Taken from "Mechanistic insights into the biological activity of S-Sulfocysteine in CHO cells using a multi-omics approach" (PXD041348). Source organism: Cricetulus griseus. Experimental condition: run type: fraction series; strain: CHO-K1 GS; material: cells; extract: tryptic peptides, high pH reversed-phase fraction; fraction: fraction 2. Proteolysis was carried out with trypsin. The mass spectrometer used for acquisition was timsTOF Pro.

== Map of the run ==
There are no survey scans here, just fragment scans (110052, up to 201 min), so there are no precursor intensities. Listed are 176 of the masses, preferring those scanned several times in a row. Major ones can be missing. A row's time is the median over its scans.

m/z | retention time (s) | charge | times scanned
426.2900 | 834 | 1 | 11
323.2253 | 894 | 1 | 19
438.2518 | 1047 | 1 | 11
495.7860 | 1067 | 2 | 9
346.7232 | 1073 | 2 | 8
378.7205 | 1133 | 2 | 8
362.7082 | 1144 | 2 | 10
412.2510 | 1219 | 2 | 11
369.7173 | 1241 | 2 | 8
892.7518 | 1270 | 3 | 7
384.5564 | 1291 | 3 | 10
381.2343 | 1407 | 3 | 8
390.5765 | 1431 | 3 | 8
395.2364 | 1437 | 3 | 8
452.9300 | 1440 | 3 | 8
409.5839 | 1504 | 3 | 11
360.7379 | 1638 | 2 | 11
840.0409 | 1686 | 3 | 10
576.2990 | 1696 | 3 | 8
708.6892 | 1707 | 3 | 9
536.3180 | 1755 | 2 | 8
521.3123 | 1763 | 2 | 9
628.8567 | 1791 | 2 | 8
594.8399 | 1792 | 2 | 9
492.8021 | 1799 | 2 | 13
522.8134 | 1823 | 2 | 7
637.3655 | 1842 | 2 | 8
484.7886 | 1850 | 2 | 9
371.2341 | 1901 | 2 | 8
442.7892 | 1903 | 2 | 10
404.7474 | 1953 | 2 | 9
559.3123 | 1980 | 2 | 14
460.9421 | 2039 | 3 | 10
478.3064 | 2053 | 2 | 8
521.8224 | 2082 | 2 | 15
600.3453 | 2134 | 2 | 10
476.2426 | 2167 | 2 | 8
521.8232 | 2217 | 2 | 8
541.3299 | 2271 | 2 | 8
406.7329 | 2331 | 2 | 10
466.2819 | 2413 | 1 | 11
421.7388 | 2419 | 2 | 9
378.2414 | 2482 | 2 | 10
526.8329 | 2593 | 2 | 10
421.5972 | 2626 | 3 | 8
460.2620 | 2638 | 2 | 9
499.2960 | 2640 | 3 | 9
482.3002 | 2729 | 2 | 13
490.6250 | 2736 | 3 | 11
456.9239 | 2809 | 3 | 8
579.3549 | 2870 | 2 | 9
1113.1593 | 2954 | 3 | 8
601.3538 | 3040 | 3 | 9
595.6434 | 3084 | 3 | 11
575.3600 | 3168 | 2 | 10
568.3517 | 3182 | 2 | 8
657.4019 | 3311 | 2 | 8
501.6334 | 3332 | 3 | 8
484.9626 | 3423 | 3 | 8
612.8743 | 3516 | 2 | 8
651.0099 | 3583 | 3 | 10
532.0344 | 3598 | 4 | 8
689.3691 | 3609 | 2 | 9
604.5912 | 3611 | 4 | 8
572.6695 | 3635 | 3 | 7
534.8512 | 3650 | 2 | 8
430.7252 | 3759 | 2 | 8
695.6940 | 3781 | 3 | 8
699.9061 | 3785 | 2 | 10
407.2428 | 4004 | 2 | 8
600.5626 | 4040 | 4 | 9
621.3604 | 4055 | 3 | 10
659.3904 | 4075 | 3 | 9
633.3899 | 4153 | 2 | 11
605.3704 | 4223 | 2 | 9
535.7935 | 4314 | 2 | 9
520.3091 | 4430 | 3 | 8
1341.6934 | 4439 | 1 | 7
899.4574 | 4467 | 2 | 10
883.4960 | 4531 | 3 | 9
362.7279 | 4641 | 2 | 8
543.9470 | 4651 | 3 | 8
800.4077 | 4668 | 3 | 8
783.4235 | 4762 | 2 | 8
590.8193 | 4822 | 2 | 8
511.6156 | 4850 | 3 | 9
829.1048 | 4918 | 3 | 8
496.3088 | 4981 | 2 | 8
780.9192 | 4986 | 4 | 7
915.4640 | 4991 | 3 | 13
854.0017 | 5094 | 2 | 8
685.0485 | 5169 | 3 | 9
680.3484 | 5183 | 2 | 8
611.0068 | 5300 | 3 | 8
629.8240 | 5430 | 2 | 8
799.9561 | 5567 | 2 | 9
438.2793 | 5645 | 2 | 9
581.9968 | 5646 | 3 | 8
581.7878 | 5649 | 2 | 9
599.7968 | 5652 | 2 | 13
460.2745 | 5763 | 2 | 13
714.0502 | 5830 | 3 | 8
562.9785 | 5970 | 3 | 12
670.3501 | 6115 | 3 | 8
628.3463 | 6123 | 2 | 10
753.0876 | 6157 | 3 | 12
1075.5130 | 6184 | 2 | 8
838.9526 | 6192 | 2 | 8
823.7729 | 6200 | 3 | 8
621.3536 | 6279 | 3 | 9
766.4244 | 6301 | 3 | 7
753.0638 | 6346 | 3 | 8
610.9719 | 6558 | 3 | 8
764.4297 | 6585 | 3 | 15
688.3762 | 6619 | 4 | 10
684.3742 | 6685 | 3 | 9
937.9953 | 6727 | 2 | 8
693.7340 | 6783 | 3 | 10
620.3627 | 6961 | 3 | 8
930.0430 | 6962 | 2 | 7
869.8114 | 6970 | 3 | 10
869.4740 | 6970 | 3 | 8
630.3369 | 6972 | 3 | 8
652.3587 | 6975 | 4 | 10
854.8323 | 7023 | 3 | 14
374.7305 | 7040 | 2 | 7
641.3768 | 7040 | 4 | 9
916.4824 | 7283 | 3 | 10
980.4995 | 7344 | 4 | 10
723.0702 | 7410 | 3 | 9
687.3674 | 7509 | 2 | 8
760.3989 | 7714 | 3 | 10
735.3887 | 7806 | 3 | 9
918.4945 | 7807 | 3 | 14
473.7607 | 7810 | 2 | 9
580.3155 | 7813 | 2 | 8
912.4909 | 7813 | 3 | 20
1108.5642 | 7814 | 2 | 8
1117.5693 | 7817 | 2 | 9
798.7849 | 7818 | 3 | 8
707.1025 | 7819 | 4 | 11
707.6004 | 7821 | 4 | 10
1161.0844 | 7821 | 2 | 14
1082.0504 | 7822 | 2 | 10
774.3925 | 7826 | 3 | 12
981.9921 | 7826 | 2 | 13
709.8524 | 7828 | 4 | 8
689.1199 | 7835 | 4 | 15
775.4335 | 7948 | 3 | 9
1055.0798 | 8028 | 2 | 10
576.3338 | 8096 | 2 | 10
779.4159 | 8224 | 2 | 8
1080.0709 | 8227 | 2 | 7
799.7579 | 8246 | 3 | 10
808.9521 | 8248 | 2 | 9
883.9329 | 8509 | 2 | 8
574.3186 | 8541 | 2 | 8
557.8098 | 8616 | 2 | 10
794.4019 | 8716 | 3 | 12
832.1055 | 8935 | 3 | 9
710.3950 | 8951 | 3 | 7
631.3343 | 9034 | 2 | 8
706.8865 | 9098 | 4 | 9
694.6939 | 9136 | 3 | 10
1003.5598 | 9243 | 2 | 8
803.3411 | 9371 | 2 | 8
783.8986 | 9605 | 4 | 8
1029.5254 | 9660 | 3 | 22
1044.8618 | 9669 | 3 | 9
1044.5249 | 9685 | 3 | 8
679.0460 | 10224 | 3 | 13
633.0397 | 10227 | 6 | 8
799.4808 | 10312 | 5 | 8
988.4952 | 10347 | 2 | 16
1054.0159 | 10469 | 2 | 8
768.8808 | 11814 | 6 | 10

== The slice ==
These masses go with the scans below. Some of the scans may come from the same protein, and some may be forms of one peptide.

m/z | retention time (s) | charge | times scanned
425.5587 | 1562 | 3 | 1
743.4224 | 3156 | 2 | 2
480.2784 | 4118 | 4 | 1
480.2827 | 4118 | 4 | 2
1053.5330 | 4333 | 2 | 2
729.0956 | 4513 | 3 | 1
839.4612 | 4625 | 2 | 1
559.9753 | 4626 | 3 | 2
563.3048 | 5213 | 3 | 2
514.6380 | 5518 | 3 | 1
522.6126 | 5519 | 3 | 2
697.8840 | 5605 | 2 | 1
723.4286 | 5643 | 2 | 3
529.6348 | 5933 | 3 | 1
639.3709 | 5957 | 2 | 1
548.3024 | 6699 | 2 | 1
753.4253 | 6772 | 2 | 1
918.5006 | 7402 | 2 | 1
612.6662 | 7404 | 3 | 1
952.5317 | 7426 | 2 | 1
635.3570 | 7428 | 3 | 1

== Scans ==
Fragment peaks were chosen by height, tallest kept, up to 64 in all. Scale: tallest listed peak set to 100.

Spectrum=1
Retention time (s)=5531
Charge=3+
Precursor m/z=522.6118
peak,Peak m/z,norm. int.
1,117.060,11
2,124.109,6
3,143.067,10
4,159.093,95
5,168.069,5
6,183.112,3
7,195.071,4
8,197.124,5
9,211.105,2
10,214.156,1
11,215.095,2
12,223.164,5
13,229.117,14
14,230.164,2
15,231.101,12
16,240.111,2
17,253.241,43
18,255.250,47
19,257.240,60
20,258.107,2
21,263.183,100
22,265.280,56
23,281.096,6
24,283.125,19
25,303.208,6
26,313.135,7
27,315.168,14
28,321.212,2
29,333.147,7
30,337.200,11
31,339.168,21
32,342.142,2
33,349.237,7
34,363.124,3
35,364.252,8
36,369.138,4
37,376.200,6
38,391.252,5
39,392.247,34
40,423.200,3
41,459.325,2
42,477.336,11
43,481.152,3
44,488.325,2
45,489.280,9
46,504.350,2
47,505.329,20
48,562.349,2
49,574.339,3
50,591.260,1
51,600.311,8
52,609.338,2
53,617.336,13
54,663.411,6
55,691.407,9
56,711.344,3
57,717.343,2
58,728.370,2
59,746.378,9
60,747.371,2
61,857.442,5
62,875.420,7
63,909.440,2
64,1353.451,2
Top candidate: [TMTpro]-SIWEEQINSR (almost certain)
Assignments: 489.280 [y4]; 617.336 [y5]; 746.378 [y6]; 875.420 [y7]; 392.247 [b1]; 505.329 [b2]; 691.407 [b3]; 600.311 [y5-NH3]; 728.370 [y6-H2O]; 364.252 [a1]; 477.336 [a2]; 663.411 [a3]; 315.168 [INS internal]; 159.093 [immonium W]

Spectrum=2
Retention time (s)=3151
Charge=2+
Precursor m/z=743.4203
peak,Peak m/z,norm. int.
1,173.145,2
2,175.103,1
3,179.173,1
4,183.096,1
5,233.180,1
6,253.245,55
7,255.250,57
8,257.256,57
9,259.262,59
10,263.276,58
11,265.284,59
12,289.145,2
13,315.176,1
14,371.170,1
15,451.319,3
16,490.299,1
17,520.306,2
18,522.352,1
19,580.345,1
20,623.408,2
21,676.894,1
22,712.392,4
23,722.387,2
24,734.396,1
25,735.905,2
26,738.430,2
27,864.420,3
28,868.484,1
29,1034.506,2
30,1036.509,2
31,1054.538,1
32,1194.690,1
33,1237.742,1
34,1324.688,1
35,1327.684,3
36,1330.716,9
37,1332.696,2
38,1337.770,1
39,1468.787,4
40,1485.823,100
Top candidate: [TMTpro]-SQVEESAK[TMTpro] (more likely than not) or [TMTpro]-QGQGHFRVPR (less likely)
More than one sequence is compatible with the scan.
Assignments under the best match: 451.319 [y1]; 522.352 [y2]; 738.430 [y4]; 520.306 [b2]

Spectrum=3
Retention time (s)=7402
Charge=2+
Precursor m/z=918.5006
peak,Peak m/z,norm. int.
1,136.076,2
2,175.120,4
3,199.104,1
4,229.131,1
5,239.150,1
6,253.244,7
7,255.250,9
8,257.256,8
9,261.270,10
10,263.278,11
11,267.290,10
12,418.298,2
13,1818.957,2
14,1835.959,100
Top candidate: [TMTpro]-LQSPFILDEDQAR (about even)
Assignments: 175.120 [y1]; 418.298 [b1]; 229.131 [y2-NH3]

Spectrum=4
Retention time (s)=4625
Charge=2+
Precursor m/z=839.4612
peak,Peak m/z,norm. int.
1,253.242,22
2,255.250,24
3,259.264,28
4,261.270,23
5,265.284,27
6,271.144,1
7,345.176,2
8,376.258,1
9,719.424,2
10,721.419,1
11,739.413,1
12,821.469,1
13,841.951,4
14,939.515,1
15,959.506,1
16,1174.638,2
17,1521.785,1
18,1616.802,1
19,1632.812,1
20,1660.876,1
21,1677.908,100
Top candidate: [TMTpro]-ATIEGYC[Carbamidomethyl]QK[TMTpro] (highly likely)
Assignments: 739.413 [y3]; 959.506 [y5]; 376.258 [b1]; 719.424 [b4]; 939.515 [b6]

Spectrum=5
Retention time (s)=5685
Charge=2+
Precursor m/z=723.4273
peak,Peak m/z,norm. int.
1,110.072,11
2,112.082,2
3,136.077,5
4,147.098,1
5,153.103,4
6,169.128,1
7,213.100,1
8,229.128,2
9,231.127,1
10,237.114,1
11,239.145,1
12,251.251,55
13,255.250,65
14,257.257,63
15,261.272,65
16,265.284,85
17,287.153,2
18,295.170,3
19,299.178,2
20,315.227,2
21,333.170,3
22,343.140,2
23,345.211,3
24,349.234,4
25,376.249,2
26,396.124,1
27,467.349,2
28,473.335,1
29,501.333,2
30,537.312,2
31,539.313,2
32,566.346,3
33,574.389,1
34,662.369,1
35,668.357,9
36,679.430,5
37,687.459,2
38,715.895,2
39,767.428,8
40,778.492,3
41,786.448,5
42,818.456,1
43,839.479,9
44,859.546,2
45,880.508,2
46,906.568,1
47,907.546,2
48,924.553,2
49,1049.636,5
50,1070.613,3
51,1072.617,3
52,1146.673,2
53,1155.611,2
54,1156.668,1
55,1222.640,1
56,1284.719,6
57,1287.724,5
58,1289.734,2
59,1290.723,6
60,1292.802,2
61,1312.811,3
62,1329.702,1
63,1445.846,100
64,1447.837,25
Top candidate: [TMTpro]-AYEVLK[TMTpro]D (more likely than not)
Assignments: 566.346 [y2]; 679.430 [y3]; 778.492 [y4]; 907.546 [y5]; 1070.613 [y6]; 376.249 [b1]; 539.313 [b2]; 668.357 [b3]; 767.428 [b4]; 880.508 [b5]; 1312.811 [b6]; 1445.846 [p]; 136.077 [immonium Y]

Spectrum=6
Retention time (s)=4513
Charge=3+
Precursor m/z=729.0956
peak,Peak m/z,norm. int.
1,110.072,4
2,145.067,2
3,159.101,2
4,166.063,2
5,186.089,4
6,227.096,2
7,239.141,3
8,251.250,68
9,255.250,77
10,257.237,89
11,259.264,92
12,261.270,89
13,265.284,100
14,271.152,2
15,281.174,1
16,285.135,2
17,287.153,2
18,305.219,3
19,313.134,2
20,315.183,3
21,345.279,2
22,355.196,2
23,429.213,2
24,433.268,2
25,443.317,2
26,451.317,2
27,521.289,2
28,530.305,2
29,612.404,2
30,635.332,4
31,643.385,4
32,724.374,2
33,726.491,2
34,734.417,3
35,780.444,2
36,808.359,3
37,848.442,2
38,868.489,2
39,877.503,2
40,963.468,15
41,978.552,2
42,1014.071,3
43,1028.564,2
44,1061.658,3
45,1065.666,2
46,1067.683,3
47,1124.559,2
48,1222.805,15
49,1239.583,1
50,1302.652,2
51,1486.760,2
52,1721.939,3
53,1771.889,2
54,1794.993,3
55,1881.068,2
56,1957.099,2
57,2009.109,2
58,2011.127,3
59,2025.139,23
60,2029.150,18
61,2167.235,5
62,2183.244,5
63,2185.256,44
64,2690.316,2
Top candidate: [TMTpro]-SENVNDPELK[TMTpro]K[TMTpro] (highly likely)
Assignments: 451.317 [y1]; 1222.805 [y5]; 521.289 [b2]; 635.332 [b3]; 848.442 [b5]; 963.468 [b6]; 1302.652 [b9]; 2185.256 [p]

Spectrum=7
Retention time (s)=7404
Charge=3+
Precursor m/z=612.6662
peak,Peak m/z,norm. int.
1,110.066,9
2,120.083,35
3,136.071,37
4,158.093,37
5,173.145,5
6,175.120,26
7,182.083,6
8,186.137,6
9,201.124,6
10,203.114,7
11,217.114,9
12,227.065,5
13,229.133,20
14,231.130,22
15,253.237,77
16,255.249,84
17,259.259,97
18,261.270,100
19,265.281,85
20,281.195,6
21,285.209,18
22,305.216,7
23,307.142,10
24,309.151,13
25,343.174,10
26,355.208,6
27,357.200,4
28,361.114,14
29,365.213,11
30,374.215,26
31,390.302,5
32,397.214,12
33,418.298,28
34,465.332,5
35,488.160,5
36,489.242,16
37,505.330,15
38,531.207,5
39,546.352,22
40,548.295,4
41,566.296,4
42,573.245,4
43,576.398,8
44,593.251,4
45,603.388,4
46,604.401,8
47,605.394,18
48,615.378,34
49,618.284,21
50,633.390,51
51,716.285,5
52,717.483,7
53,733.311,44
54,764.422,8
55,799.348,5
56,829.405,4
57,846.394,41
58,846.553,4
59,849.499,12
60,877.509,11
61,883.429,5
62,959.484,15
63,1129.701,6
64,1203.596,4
Top candidate: [TMTpro]-LQSPFILDEDQAR (almost certain)
Assignments: 175.120 [y1]; 374.215 [y3]; 489.242 [y4]; 618.284 [y5]; 733.311 [y6]; 846.394 [y7]; 959.484 [y8]; 1203.596 [y10]; 418.298 [b1]; 546.352 [b2]; 633.390 [b3]; 877.509 [b5]; 158.093 [y1-NH3]; 716.285 [y6-NH3]; 615.378 [b3-H2O]; 390.302 [a1]; 605.394 [a3]; 488.160 [DEDQ internal]; 120.083 [immonium F]; 305.216 [intact tag]

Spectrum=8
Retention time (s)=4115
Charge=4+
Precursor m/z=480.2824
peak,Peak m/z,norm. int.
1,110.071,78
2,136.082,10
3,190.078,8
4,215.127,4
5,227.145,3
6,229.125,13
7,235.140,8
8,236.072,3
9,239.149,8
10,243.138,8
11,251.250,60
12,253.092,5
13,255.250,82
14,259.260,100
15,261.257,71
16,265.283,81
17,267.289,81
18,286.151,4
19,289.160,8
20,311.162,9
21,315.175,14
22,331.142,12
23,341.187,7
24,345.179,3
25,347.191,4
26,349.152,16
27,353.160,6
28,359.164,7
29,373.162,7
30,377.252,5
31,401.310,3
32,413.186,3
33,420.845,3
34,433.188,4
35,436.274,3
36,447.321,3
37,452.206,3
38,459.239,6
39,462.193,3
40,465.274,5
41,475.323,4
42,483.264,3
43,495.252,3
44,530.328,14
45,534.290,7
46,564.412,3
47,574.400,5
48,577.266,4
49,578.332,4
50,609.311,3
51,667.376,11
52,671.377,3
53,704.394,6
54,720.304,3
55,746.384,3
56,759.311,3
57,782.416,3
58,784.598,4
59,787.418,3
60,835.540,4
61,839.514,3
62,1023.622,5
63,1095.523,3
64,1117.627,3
Top candidate: [TMTpro]-NDLGK[TMTpro]DHEILR (highly likely)
Assignments: 530.328 [y4]; 667.376 [y5]; 782.416 [y6]; 534.290 [b2]; 704.394 [b4]; 110.071 [immonium H]

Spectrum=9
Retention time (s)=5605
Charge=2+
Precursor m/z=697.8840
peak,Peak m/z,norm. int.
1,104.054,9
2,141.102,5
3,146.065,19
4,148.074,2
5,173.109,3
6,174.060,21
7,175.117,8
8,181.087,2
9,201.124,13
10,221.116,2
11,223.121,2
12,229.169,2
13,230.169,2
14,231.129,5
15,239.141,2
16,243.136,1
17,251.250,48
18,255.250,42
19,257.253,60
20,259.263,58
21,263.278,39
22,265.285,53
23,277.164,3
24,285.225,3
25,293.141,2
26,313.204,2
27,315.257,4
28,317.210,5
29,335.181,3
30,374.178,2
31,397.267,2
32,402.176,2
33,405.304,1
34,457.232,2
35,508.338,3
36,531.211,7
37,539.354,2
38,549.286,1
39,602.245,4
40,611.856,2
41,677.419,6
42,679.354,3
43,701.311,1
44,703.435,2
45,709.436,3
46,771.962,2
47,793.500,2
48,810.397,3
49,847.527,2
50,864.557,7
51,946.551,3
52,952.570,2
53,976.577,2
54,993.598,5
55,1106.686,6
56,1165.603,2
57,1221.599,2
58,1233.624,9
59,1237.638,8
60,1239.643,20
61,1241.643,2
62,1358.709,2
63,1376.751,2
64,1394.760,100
Top candidate: [Acetyl]-MDLEAVSK[TMTpro]R (almost certain)
Assignments: 175.117 [y1]; 397.267 [y4^2+]; 864.557 [y5]; 993.598 [y6]; 1106.686 [y7]; 174.060 [b1]; 402.176 [b3]; 531.211 [b4]; 602.245 [b5]; 701.311 [b6]; 677.419 [y3-NH3]; 847.527 [y5-NH3]; 976.577 [y6-NH3]; 146.065 [a1]; 374.178 [a3]; 1394.760 [p]; 104.054 [immonium M]

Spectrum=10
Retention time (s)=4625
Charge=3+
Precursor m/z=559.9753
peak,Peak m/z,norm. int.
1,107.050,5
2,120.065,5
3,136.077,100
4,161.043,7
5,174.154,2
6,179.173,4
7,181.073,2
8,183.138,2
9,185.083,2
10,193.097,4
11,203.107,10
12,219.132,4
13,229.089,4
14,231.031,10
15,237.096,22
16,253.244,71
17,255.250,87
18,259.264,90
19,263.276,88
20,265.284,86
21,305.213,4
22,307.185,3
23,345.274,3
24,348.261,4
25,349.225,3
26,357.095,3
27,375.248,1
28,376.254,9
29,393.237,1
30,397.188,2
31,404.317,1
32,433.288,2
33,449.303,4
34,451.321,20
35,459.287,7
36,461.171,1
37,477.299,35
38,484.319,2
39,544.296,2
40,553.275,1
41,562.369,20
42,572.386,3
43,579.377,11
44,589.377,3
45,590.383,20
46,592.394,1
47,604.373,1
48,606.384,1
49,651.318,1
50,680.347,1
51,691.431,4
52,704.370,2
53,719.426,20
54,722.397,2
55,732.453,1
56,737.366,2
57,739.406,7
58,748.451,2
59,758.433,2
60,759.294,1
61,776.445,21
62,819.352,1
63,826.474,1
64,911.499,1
Same neutral mass as scan 4, in a different charge state and at about the same time. Recurring here: that scan's b1, b4 and y3.
Top candidate: [TMTpro]-ATIEGYC[Carbamidomethyl]QK[TMTpro] (almost certain)
Assignments: 451.321 [y1]; 579.377 [y2]; 739.406 [y3]; 376.254 [b1]; 477.299 [b2]; 590.383 [b3]; 719.426 [b4]; 776.445 [b5]; 459.287 [b2-H2O]; 758.433 [b5-H2O]; 348.261 [a1]; 449.303 [a2]; 691.431 [a4]; 748.451 [a5]; 136.077 [immonium Y]; 305.213 [intact tag]

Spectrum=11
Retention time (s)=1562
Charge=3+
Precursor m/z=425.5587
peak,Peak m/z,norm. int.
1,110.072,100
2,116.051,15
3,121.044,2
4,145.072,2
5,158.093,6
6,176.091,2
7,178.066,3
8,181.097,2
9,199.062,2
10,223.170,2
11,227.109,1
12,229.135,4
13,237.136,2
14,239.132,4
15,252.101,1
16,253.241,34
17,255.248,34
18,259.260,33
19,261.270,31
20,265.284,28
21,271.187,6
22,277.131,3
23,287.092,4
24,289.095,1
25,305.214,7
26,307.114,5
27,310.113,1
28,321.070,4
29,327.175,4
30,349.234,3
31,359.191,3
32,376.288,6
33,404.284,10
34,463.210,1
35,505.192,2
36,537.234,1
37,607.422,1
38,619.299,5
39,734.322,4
Top candidate: [TMTpro]-VHDGVC[Carbamidomethyl]QR (almost certain)
Assignments: 463.210 [y3]; 619.299 [y5]; 734.322 [y6]; 404.284 [b1]; 158.093 [y1-NH3]; 376.288 [a1]; 310.113 [HDG internal]; 110.072 [immonium H]; 305.214 [intact tag]

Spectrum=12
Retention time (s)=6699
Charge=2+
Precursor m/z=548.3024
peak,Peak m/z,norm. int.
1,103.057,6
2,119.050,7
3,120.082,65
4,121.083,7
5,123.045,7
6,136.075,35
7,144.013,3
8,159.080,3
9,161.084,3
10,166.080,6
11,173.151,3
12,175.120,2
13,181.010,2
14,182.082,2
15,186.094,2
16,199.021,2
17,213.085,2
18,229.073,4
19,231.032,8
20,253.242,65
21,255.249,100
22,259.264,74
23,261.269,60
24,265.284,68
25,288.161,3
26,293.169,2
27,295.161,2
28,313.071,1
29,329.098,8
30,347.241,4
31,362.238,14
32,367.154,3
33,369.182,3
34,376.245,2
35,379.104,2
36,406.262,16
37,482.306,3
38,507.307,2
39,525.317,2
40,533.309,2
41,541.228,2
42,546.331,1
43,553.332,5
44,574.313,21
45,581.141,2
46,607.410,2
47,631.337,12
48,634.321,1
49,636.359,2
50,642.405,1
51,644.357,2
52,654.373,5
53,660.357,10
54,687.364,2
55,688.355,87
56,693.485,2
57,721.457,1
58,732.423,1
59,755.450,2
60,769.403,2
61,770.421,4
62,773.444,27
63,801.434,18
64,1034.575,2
Top candidate: [TMTpro]-GPDGGLLY (almost certain)
Assignments: 182.082 [y1]; 295.161 [y2]; 362.238 [b1]; 574.313 [b3]; 631.337 [b4]; 688.355 [b5]; 801.434 [b6]; 546.331 [a3]; 660.357 [a5]; 773.444 [a6]; 136.075 [immonium Y]

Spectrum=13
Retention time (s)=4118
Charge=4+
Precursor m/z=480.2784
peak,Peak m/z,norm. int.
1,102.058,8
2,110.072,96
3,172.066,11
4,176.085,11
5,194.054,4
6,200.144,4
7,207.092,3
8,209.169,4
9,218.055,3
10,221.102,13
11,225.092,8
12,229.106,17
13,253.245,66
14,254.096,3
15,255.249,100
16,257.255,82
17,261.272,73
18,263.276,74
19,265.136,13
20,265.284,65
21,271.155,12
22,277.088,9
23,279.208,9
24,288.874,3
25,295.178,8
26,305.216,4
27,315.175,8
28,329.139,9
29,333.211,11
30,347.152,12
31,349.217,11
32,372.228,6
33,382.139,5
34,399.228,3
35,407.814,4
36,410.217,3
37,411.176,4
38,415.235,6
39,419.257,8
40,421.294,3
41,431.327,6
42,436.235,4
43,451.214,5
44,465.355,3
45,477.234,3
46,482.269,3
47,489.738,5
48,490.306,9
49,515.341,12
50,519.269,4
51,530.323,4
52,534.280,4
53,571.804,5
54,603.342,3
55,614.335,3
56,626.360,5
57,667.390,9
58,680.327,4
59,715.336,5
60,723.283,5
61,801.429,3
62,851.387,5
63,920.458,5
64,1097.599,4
The same precursor as scan 8 and at about the same time. Shared peaks include scan 8's b2, y4 and y5.
Top candidate: [TMTpro]-NDLGK[TMTpro]DHEILR (highly likely)
Assignments: 530.323 [y4]; 667.390 [y5]; 419.257 [b1]; 534.280 [b2]; 626.360 [b6^2+]; 110.072 [immonium H]

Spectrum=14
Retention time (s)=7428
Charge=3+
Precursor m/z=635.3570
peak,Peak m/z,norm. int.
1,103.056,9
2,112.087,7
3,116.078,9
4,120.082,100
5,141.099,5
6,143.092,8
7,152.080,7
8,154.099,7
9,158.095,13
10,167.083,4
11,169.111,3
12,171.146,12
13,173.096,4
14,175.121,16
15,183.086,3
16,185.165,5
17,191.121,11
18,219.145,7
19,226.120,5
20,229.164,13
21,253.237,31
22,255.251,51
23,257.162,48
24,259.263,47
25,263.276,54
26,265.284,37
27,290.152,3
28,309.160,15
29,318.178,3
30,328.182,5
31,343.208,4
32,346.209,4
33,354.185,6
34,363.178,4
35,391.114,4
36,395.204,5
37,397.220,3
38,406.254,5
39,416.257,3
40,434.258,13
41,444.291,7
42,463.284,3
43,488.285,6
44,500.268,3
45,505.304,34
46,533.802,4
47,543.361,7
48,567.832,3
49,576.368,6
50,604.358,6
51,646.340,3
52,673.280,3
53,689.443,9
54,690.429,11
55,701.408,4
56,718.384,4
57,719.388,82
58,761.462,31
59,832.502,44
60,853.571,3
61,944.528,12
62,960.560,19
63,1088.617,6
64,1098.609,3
Top candidate: [TMTpro]-EAVDPQQAAFVVIGR (almost certain)
Assignments: 175.121 [y1]; 444.291 [y4]; 543.361 [y5]; 690.429 [y6]; 761.462 [y7]; 832.502 [y8]; 960.560 [y9]; 1088.617 [y10]; 434.258 [b1]; 604.358 [b3]; 719.388 [b4]; 158.095 [y1-NH3]; 576.368 [a3]; 226.120 [PQ internal]; 290.152 [AAF internal]; 318.178 [AFV internal]; 346.209 [FVV internal]; 112.087 [immonium R-NH3]; 120.082 [immonium F]

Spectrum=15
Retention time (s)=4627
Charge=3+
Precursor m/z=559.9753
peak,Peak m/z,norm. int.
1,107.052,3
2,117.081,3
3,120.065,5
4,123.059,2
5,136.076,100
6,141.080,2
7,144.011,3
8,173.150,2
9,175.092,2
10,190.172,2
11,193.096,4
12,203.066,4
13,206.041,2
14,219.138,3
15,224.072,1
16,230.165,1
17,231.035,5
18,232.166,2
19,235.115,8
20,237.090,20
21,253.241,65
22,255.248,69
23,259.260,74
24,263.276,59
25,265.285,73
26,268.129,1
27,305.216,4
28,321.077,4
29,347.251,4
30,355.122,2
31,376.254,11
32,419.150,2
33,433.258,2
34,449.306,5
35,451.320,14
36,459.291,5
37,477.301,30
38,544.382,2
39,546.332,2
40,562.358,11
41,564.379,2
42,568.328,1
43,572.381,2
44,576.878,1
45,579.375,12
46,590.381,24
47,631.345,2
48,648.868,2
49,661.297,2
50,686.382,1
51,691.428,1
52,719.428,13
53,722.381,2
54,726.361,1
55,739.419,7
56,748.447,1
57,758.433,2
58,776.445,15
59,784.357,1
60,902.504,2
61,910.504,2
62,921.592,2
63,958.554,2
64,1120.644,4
The same precursor as scan 10 and at about the same time. Shared peaks include scan 10's b1, b2, b3, b4, b5, y1, y2 and y3.
Top candidate: [TMTpro]-ATIEGYC[Carbamidomethyl]QK[TMTpro] (almost certain)
Assignments: 451.320 [y1]; 579.375 [y2]; 739.419 [y3]; 376.254 [b1]; 477.301 [b2]; 590.381 [b3]; 719.428 [b4]; 776.445 [b5]; 562.358 [y2-NH3]; 722.381 [y3-NH3]; 459.291 [b2-H2O]; 572.381 [b3-H2O]; 758.433 [b5-H2O]; 449.306 [a2]; 691.428 [a4]; 136.076 [immonium Y]; 305.216 [intact tag]

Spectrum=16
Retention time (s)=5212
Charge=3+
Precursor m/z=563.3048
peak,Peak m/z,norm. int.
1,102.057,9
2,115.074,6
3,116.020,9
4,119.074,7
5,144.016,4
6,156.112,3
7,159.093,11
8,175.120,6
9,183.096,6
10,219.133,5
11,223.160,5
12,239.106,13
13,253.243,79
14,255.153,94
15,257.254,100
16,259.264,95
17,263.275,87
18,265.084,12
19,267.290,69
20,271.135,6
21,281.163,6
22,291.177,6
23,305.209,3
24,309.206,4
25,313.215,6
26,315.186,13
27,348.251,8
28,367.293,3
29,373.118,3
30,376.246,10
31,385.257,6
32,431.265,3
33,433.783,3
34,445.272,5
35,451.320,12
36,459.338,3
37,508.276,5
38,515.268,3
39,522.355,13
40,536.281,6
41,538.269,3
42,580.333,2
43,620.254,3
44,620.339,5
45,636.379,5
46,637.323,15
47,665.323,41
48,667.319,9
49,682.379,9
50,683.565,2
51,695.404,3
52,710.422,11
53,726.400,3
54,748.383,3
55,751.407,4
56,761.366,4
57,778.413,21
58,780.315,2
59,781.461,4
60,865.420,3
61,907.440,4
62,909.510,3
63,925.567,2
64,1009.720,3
Top candidate: [TMTpro]-AC[Carbamidomethyl]ELEVC[Carbamidomethyl]AK[TMTpro] (almost certain)
Assignments: 451.320 [y1]; 522.355 [y2]; 682.379 [y3]; 781.461 [y4]; 376.246 [b1]; 536.281 [b2]; 665.323 [b3]; 778.413 [b4]; 907.440 [b5]; 348.251 [a1]; 637.323 [a3]

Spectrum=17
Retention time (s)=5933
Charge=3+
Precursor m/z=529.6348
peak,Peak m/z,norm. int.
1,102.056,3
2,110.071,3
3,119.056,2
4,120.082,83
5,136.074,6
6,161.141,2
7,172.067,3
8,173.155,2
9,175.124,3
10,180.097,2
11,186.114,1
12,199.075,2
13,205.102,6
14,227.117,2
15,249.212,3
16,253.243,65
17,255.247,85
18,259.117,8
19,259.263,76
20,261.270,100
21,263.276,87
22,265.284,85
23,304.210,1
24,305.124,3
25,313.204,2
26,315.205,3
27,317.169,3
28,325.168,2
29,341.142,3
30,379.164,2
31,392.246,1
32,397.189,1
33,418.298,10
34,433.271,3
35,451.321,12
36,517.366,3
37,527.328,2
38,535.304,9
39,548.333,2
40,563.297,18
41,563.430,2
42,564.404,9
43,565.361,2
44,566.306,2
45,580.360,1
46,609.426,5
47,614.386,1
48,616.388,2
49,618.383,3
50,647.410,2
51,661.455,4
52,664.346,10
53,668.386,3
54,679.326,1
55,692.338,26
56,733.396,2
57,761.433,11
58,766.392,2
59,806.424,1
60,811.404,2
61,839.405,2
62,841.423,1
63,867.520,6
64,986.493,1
Top candidate: [TMTpro]-EEEFSPLK[TMTpro] (almost certain)
Assignments: 451.321 [y1]; 564.404 [y2]; 661.455 [y3]; 563.297 [b2]; 692.338 [b3]; 839.405 [b4]; 535.304 [a2]; 664.346 [a3]; 102.056 [immonium E]; 120.082 [immonium F]

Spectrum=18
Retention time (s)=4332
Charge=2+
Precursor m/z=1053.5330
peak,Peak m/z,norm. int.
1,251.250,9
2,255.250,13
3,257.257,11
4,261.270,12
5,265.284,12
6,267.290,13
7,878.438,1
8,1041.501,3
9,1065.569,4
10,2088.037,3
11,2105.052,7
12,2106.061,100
Top candidate: [TMTpro]-VDC[Carbamidomethyl]QAYPQTC[Carbamidomethyl]QK[TMTpro] (about even)
Assignments: 1065.569 [y6]; 878.438 [b5]; 1041.501 [b6]; 2106.061 [p]

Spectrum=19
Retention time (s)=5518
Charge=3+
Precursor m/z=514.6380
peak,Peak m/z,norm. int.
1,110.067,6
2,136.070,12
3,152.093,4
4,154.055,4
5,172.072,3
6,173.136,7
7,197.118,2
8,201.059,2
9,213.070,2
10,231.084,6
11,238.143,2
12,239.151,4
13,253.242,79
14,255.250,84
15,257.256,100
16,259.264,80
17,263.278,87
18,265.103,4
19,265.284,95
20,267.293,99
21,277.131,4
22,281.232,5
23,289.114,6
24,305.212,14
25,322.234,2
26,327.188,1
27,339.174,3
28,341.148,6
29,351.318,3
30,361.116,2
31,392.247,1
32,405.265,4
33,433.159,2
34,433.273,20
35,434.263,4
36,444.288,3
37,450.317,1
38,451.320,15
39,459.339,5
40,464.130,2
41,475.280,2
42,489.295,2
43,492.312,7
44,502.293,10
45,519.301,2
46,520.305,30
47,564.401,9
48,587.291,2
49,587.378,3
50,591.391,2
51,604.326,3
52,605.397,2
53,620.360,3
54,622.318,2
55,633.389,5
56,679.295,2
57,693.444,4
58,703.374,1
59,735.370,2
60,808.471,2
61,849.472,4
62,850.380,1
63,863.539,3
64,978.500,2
Top candidate: [TMTpro]-QSITDELK[TMTpro] (highly likely)
Assignments: 451.320 [y1]; 564.401 [y2]; 693.444 [y3]; 808.471 [y4]; 433.273 [b1]; 520.305 [b2]; 633.389 [b3]; 849.472 [b5]; 978.500 [b6]; 502.293 [b2-H2O]; 492.312 [a2]; 605.397 [a3]; 305.212 [intact tag]

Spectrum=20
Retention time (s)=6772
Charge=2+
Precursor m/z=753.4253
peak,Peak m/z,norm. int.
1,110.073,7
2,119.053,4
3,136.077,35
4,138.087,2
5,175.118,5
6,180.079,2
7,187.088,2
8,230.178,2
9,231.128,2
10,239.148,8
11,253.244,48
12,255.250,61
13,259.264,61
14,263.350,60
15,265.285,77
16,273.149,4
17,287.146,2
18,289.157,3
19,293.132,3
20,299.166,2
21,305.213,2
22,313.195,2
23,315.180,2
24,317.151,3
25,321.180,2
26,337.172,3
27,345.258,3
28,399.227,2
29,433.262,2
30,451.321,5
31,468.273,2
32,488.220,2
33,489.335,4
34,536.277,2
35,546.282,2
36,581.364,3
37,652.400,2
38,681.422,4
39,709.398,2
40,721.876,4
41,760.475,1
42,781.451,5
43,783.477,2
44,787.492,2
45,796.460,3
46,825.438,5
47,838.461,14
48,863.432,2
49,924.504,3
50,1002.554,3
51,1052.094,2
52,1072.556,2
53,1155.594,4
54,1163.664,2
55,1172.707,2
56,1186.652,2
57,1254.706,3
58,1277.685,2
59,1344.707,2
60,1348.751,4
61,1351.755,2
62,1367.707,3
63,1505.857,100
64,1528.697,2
Top candidate: [TMTpro]-YLEDVMK[TMTpro] (highly likely)
Assignments: 451.321 [y1]; 796.460 [y4]; 581.364 [b2]; 825.438 [b4]; 924.504 [b5]; 1505.857 [p]; 136.077 [immonium Y]; 305.213 [intact tag]

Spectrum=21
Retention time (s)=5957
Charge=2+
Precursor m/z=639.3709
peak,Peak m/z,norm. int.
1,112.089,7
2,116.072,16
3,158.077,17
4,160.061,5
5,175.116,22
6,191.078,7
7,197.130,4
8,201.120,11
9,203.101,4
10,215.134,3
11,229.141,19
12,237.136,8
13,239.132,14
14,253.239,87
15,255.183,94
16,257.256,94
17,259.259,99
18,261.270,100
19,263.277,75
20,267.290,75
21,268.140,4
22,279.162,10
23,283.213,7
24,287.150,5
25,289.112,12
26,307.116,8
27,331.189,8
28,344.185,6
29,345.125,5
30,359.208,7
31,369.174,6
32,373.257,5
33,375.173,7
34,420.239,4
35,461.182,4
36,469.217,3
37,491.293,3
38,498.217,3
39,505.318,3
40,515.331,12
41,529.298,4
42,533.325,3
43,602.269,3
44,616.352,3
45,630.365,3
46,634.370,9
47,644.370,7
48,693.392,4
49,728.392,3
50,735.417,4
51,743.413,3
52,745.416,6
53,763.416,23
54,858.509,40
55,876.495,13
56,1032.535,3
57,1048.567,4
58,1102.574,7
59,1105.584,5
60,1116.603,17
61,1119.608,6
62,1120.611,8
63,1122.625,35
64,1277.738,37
Top candidate: [TMTpro]-DLTELVQR (highly likely)
Assignments: 175.116 [y1]; 515.331 [y4]; 644.370 [y5]; 745.416 [y6]; 858.509 [y7]; 420.239 [b1]; 533.325 [b2]; 634.370 [b3]; 763.416 [b4]; 876.495 [b5]; 728.392 [y6-NH3]; 616.352 [b3-H2O]; 735.417 [a4]; 630.365 [p-H2O^2+]; 1277.738 [p]

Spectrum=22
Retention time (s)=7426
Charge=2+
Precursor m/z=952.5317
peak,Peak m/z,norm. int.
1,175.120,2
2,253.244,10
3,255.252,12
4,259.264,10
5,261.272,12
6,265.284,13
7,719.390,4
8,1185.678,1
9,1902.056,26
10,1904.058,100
Top candidate: [TMTpro]-EAVDPQQAAFVVIGR (about even)
Assignments: 175.120 [y1]; 1185.678 [y11]; 719.390 [b4]; 1904.058 [p]

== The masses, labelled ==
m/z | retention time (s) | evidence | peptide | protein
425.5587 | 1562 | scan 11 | [TMTpro]-VHDGVC[Carbamidomethyl]QR | C3H9orf85
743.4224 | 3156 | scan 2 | [TMTpro]-SQVEESAK[TMTpro] (uncertain) | Slmap, if the peptide is right
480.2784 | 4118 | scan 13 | [TMTpro]-NDLGK[TMTpro]DHEILR | Fut8
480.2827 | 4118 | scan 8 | [TMTpro]-NDLGK[TMTpro]DHEILR | Fut8
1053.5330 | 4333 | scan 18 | [TMTpro]-VDC[Carbamidomethyl]QAYPQTC[Carbamidomethyl]QK[TMTpro] (uncertain) | DnaJ homolog subfamily C member 10 (A0A061HZF8), if the peptide is right
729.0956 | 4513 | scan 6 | [TMTpro]-SENVNDPELK[TMTpro]K[TMTpro] | DnaJ homolog subfamily C member 10 (A0A061HZF8)
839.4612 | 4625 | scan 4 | [TMTpro]-ATIEGYC[Carbamidomethyl]QK[TMTpro] | Pgm3
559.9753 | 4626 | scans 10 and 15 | [TMTpro]-ATIEGYC[Carbamidomethyl]QK[TMTpro] | Pgm3
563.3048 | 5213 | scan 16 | [TMTpro]-AC[Carbamidomethyl]ELEVC[Carbamidomethyl]AK[TMTpro] | C3H9orf85
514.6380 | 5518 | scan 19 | [TMTpro]-QSITDELK[TMTpro] | Slmap
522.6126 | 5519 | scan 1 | [TMTpro]-SIWEEQINSR | DnaJ homolog subfamily C member 10 (A0A061HZF8)
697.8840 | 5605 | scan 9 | [Acetyl]-MDLEAVSK[TMTpro]R | Pgm3
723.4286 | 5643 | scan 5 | [TMTpro]-AYEVLK[TMTpro]D (uncertain) | DnaJ homolog subfamily C member 10 (A0A061HZF8), if the peptide is right
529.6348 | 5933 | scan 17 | [TMTpro]-EEEFSPLK[TMTpro] | UDP-N-acetylhexosamine pyrophosphorylase-like protein 1 (G3IJB9)
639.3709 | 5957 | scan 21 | [TMTpro]-DLTELVQR | Fut8
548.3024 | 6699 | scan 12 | [TMTpro]-GPDGGLLY | UDP-N-acetylhexosamine pyrophosphorylase-like protein 1 (G3IJB9)
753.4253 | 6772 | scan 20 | [TMTpro]-YLEDVMK[TMTpro] | Pgm3
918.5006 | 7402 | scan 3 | [TMTpro]-LQSPFILDEDQAR (uncertain) | UDP-N-acetylhexosamine pyrophosphorylase-like protein 1 (G3IJB9), if the peptide is right
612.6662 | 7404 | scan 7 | [TMTpro]-LQSPFILDEDQAR | UDP-N-acetylhexosamine pyrophosphorylase-like protein 1 (G3IJB9)
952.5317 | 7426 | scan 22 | [TMTpro]-EAVDPQQAAFVVIGR (uncertain) | Pgm3, if the peptide is right
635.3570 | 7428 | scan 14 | [TMTpro]-EAVDPQQAAFVVIGR | Pgm3

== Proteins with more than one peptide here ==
- Scans 1 and 6: 2 peptides of DnaJ homolog subfamily C member 10 (H671_6g15452, A0A061HZF8). These scans cover residues 376-386 and 757-766 of its 838 residues. Scans 5 and 18 may belong here too.
- Scans 4, 9, 10, 14, 15 and 20: 4 peptides of Phosphoacetylglucosamine mutase (Pgm3, G3GTC9). These scans cover residues 1-9, 113-127, 178-186 and 337-343 of its 542 residues. Scan 22 may belong here too.
- Scans 7, 12 and 17: 3 peptides of UDP-N-acetylhexosamine pyrophosphorylase-like protein 1 (I79_023952, G3IJB9). These scans cover residues 319-326, 419-426 and 504-516 of its 523 residues. Scan 3 may belong here too.
- Scans 8, 13 and 21: 2 peptides of Alpha-(1,6)-fucosyltransferase (Fut8, G3HCE4). These scans cover residues 106-116 and 186-193 of its 575 residues.
- Scans 11 and 16: 2 peptides of Uncharacterized protein C9orf85 homolog isoform X1 (C3H9orf85, A0A9J7FNK4). These scans cover residues 46-53 and 96-104 of its 159 residues.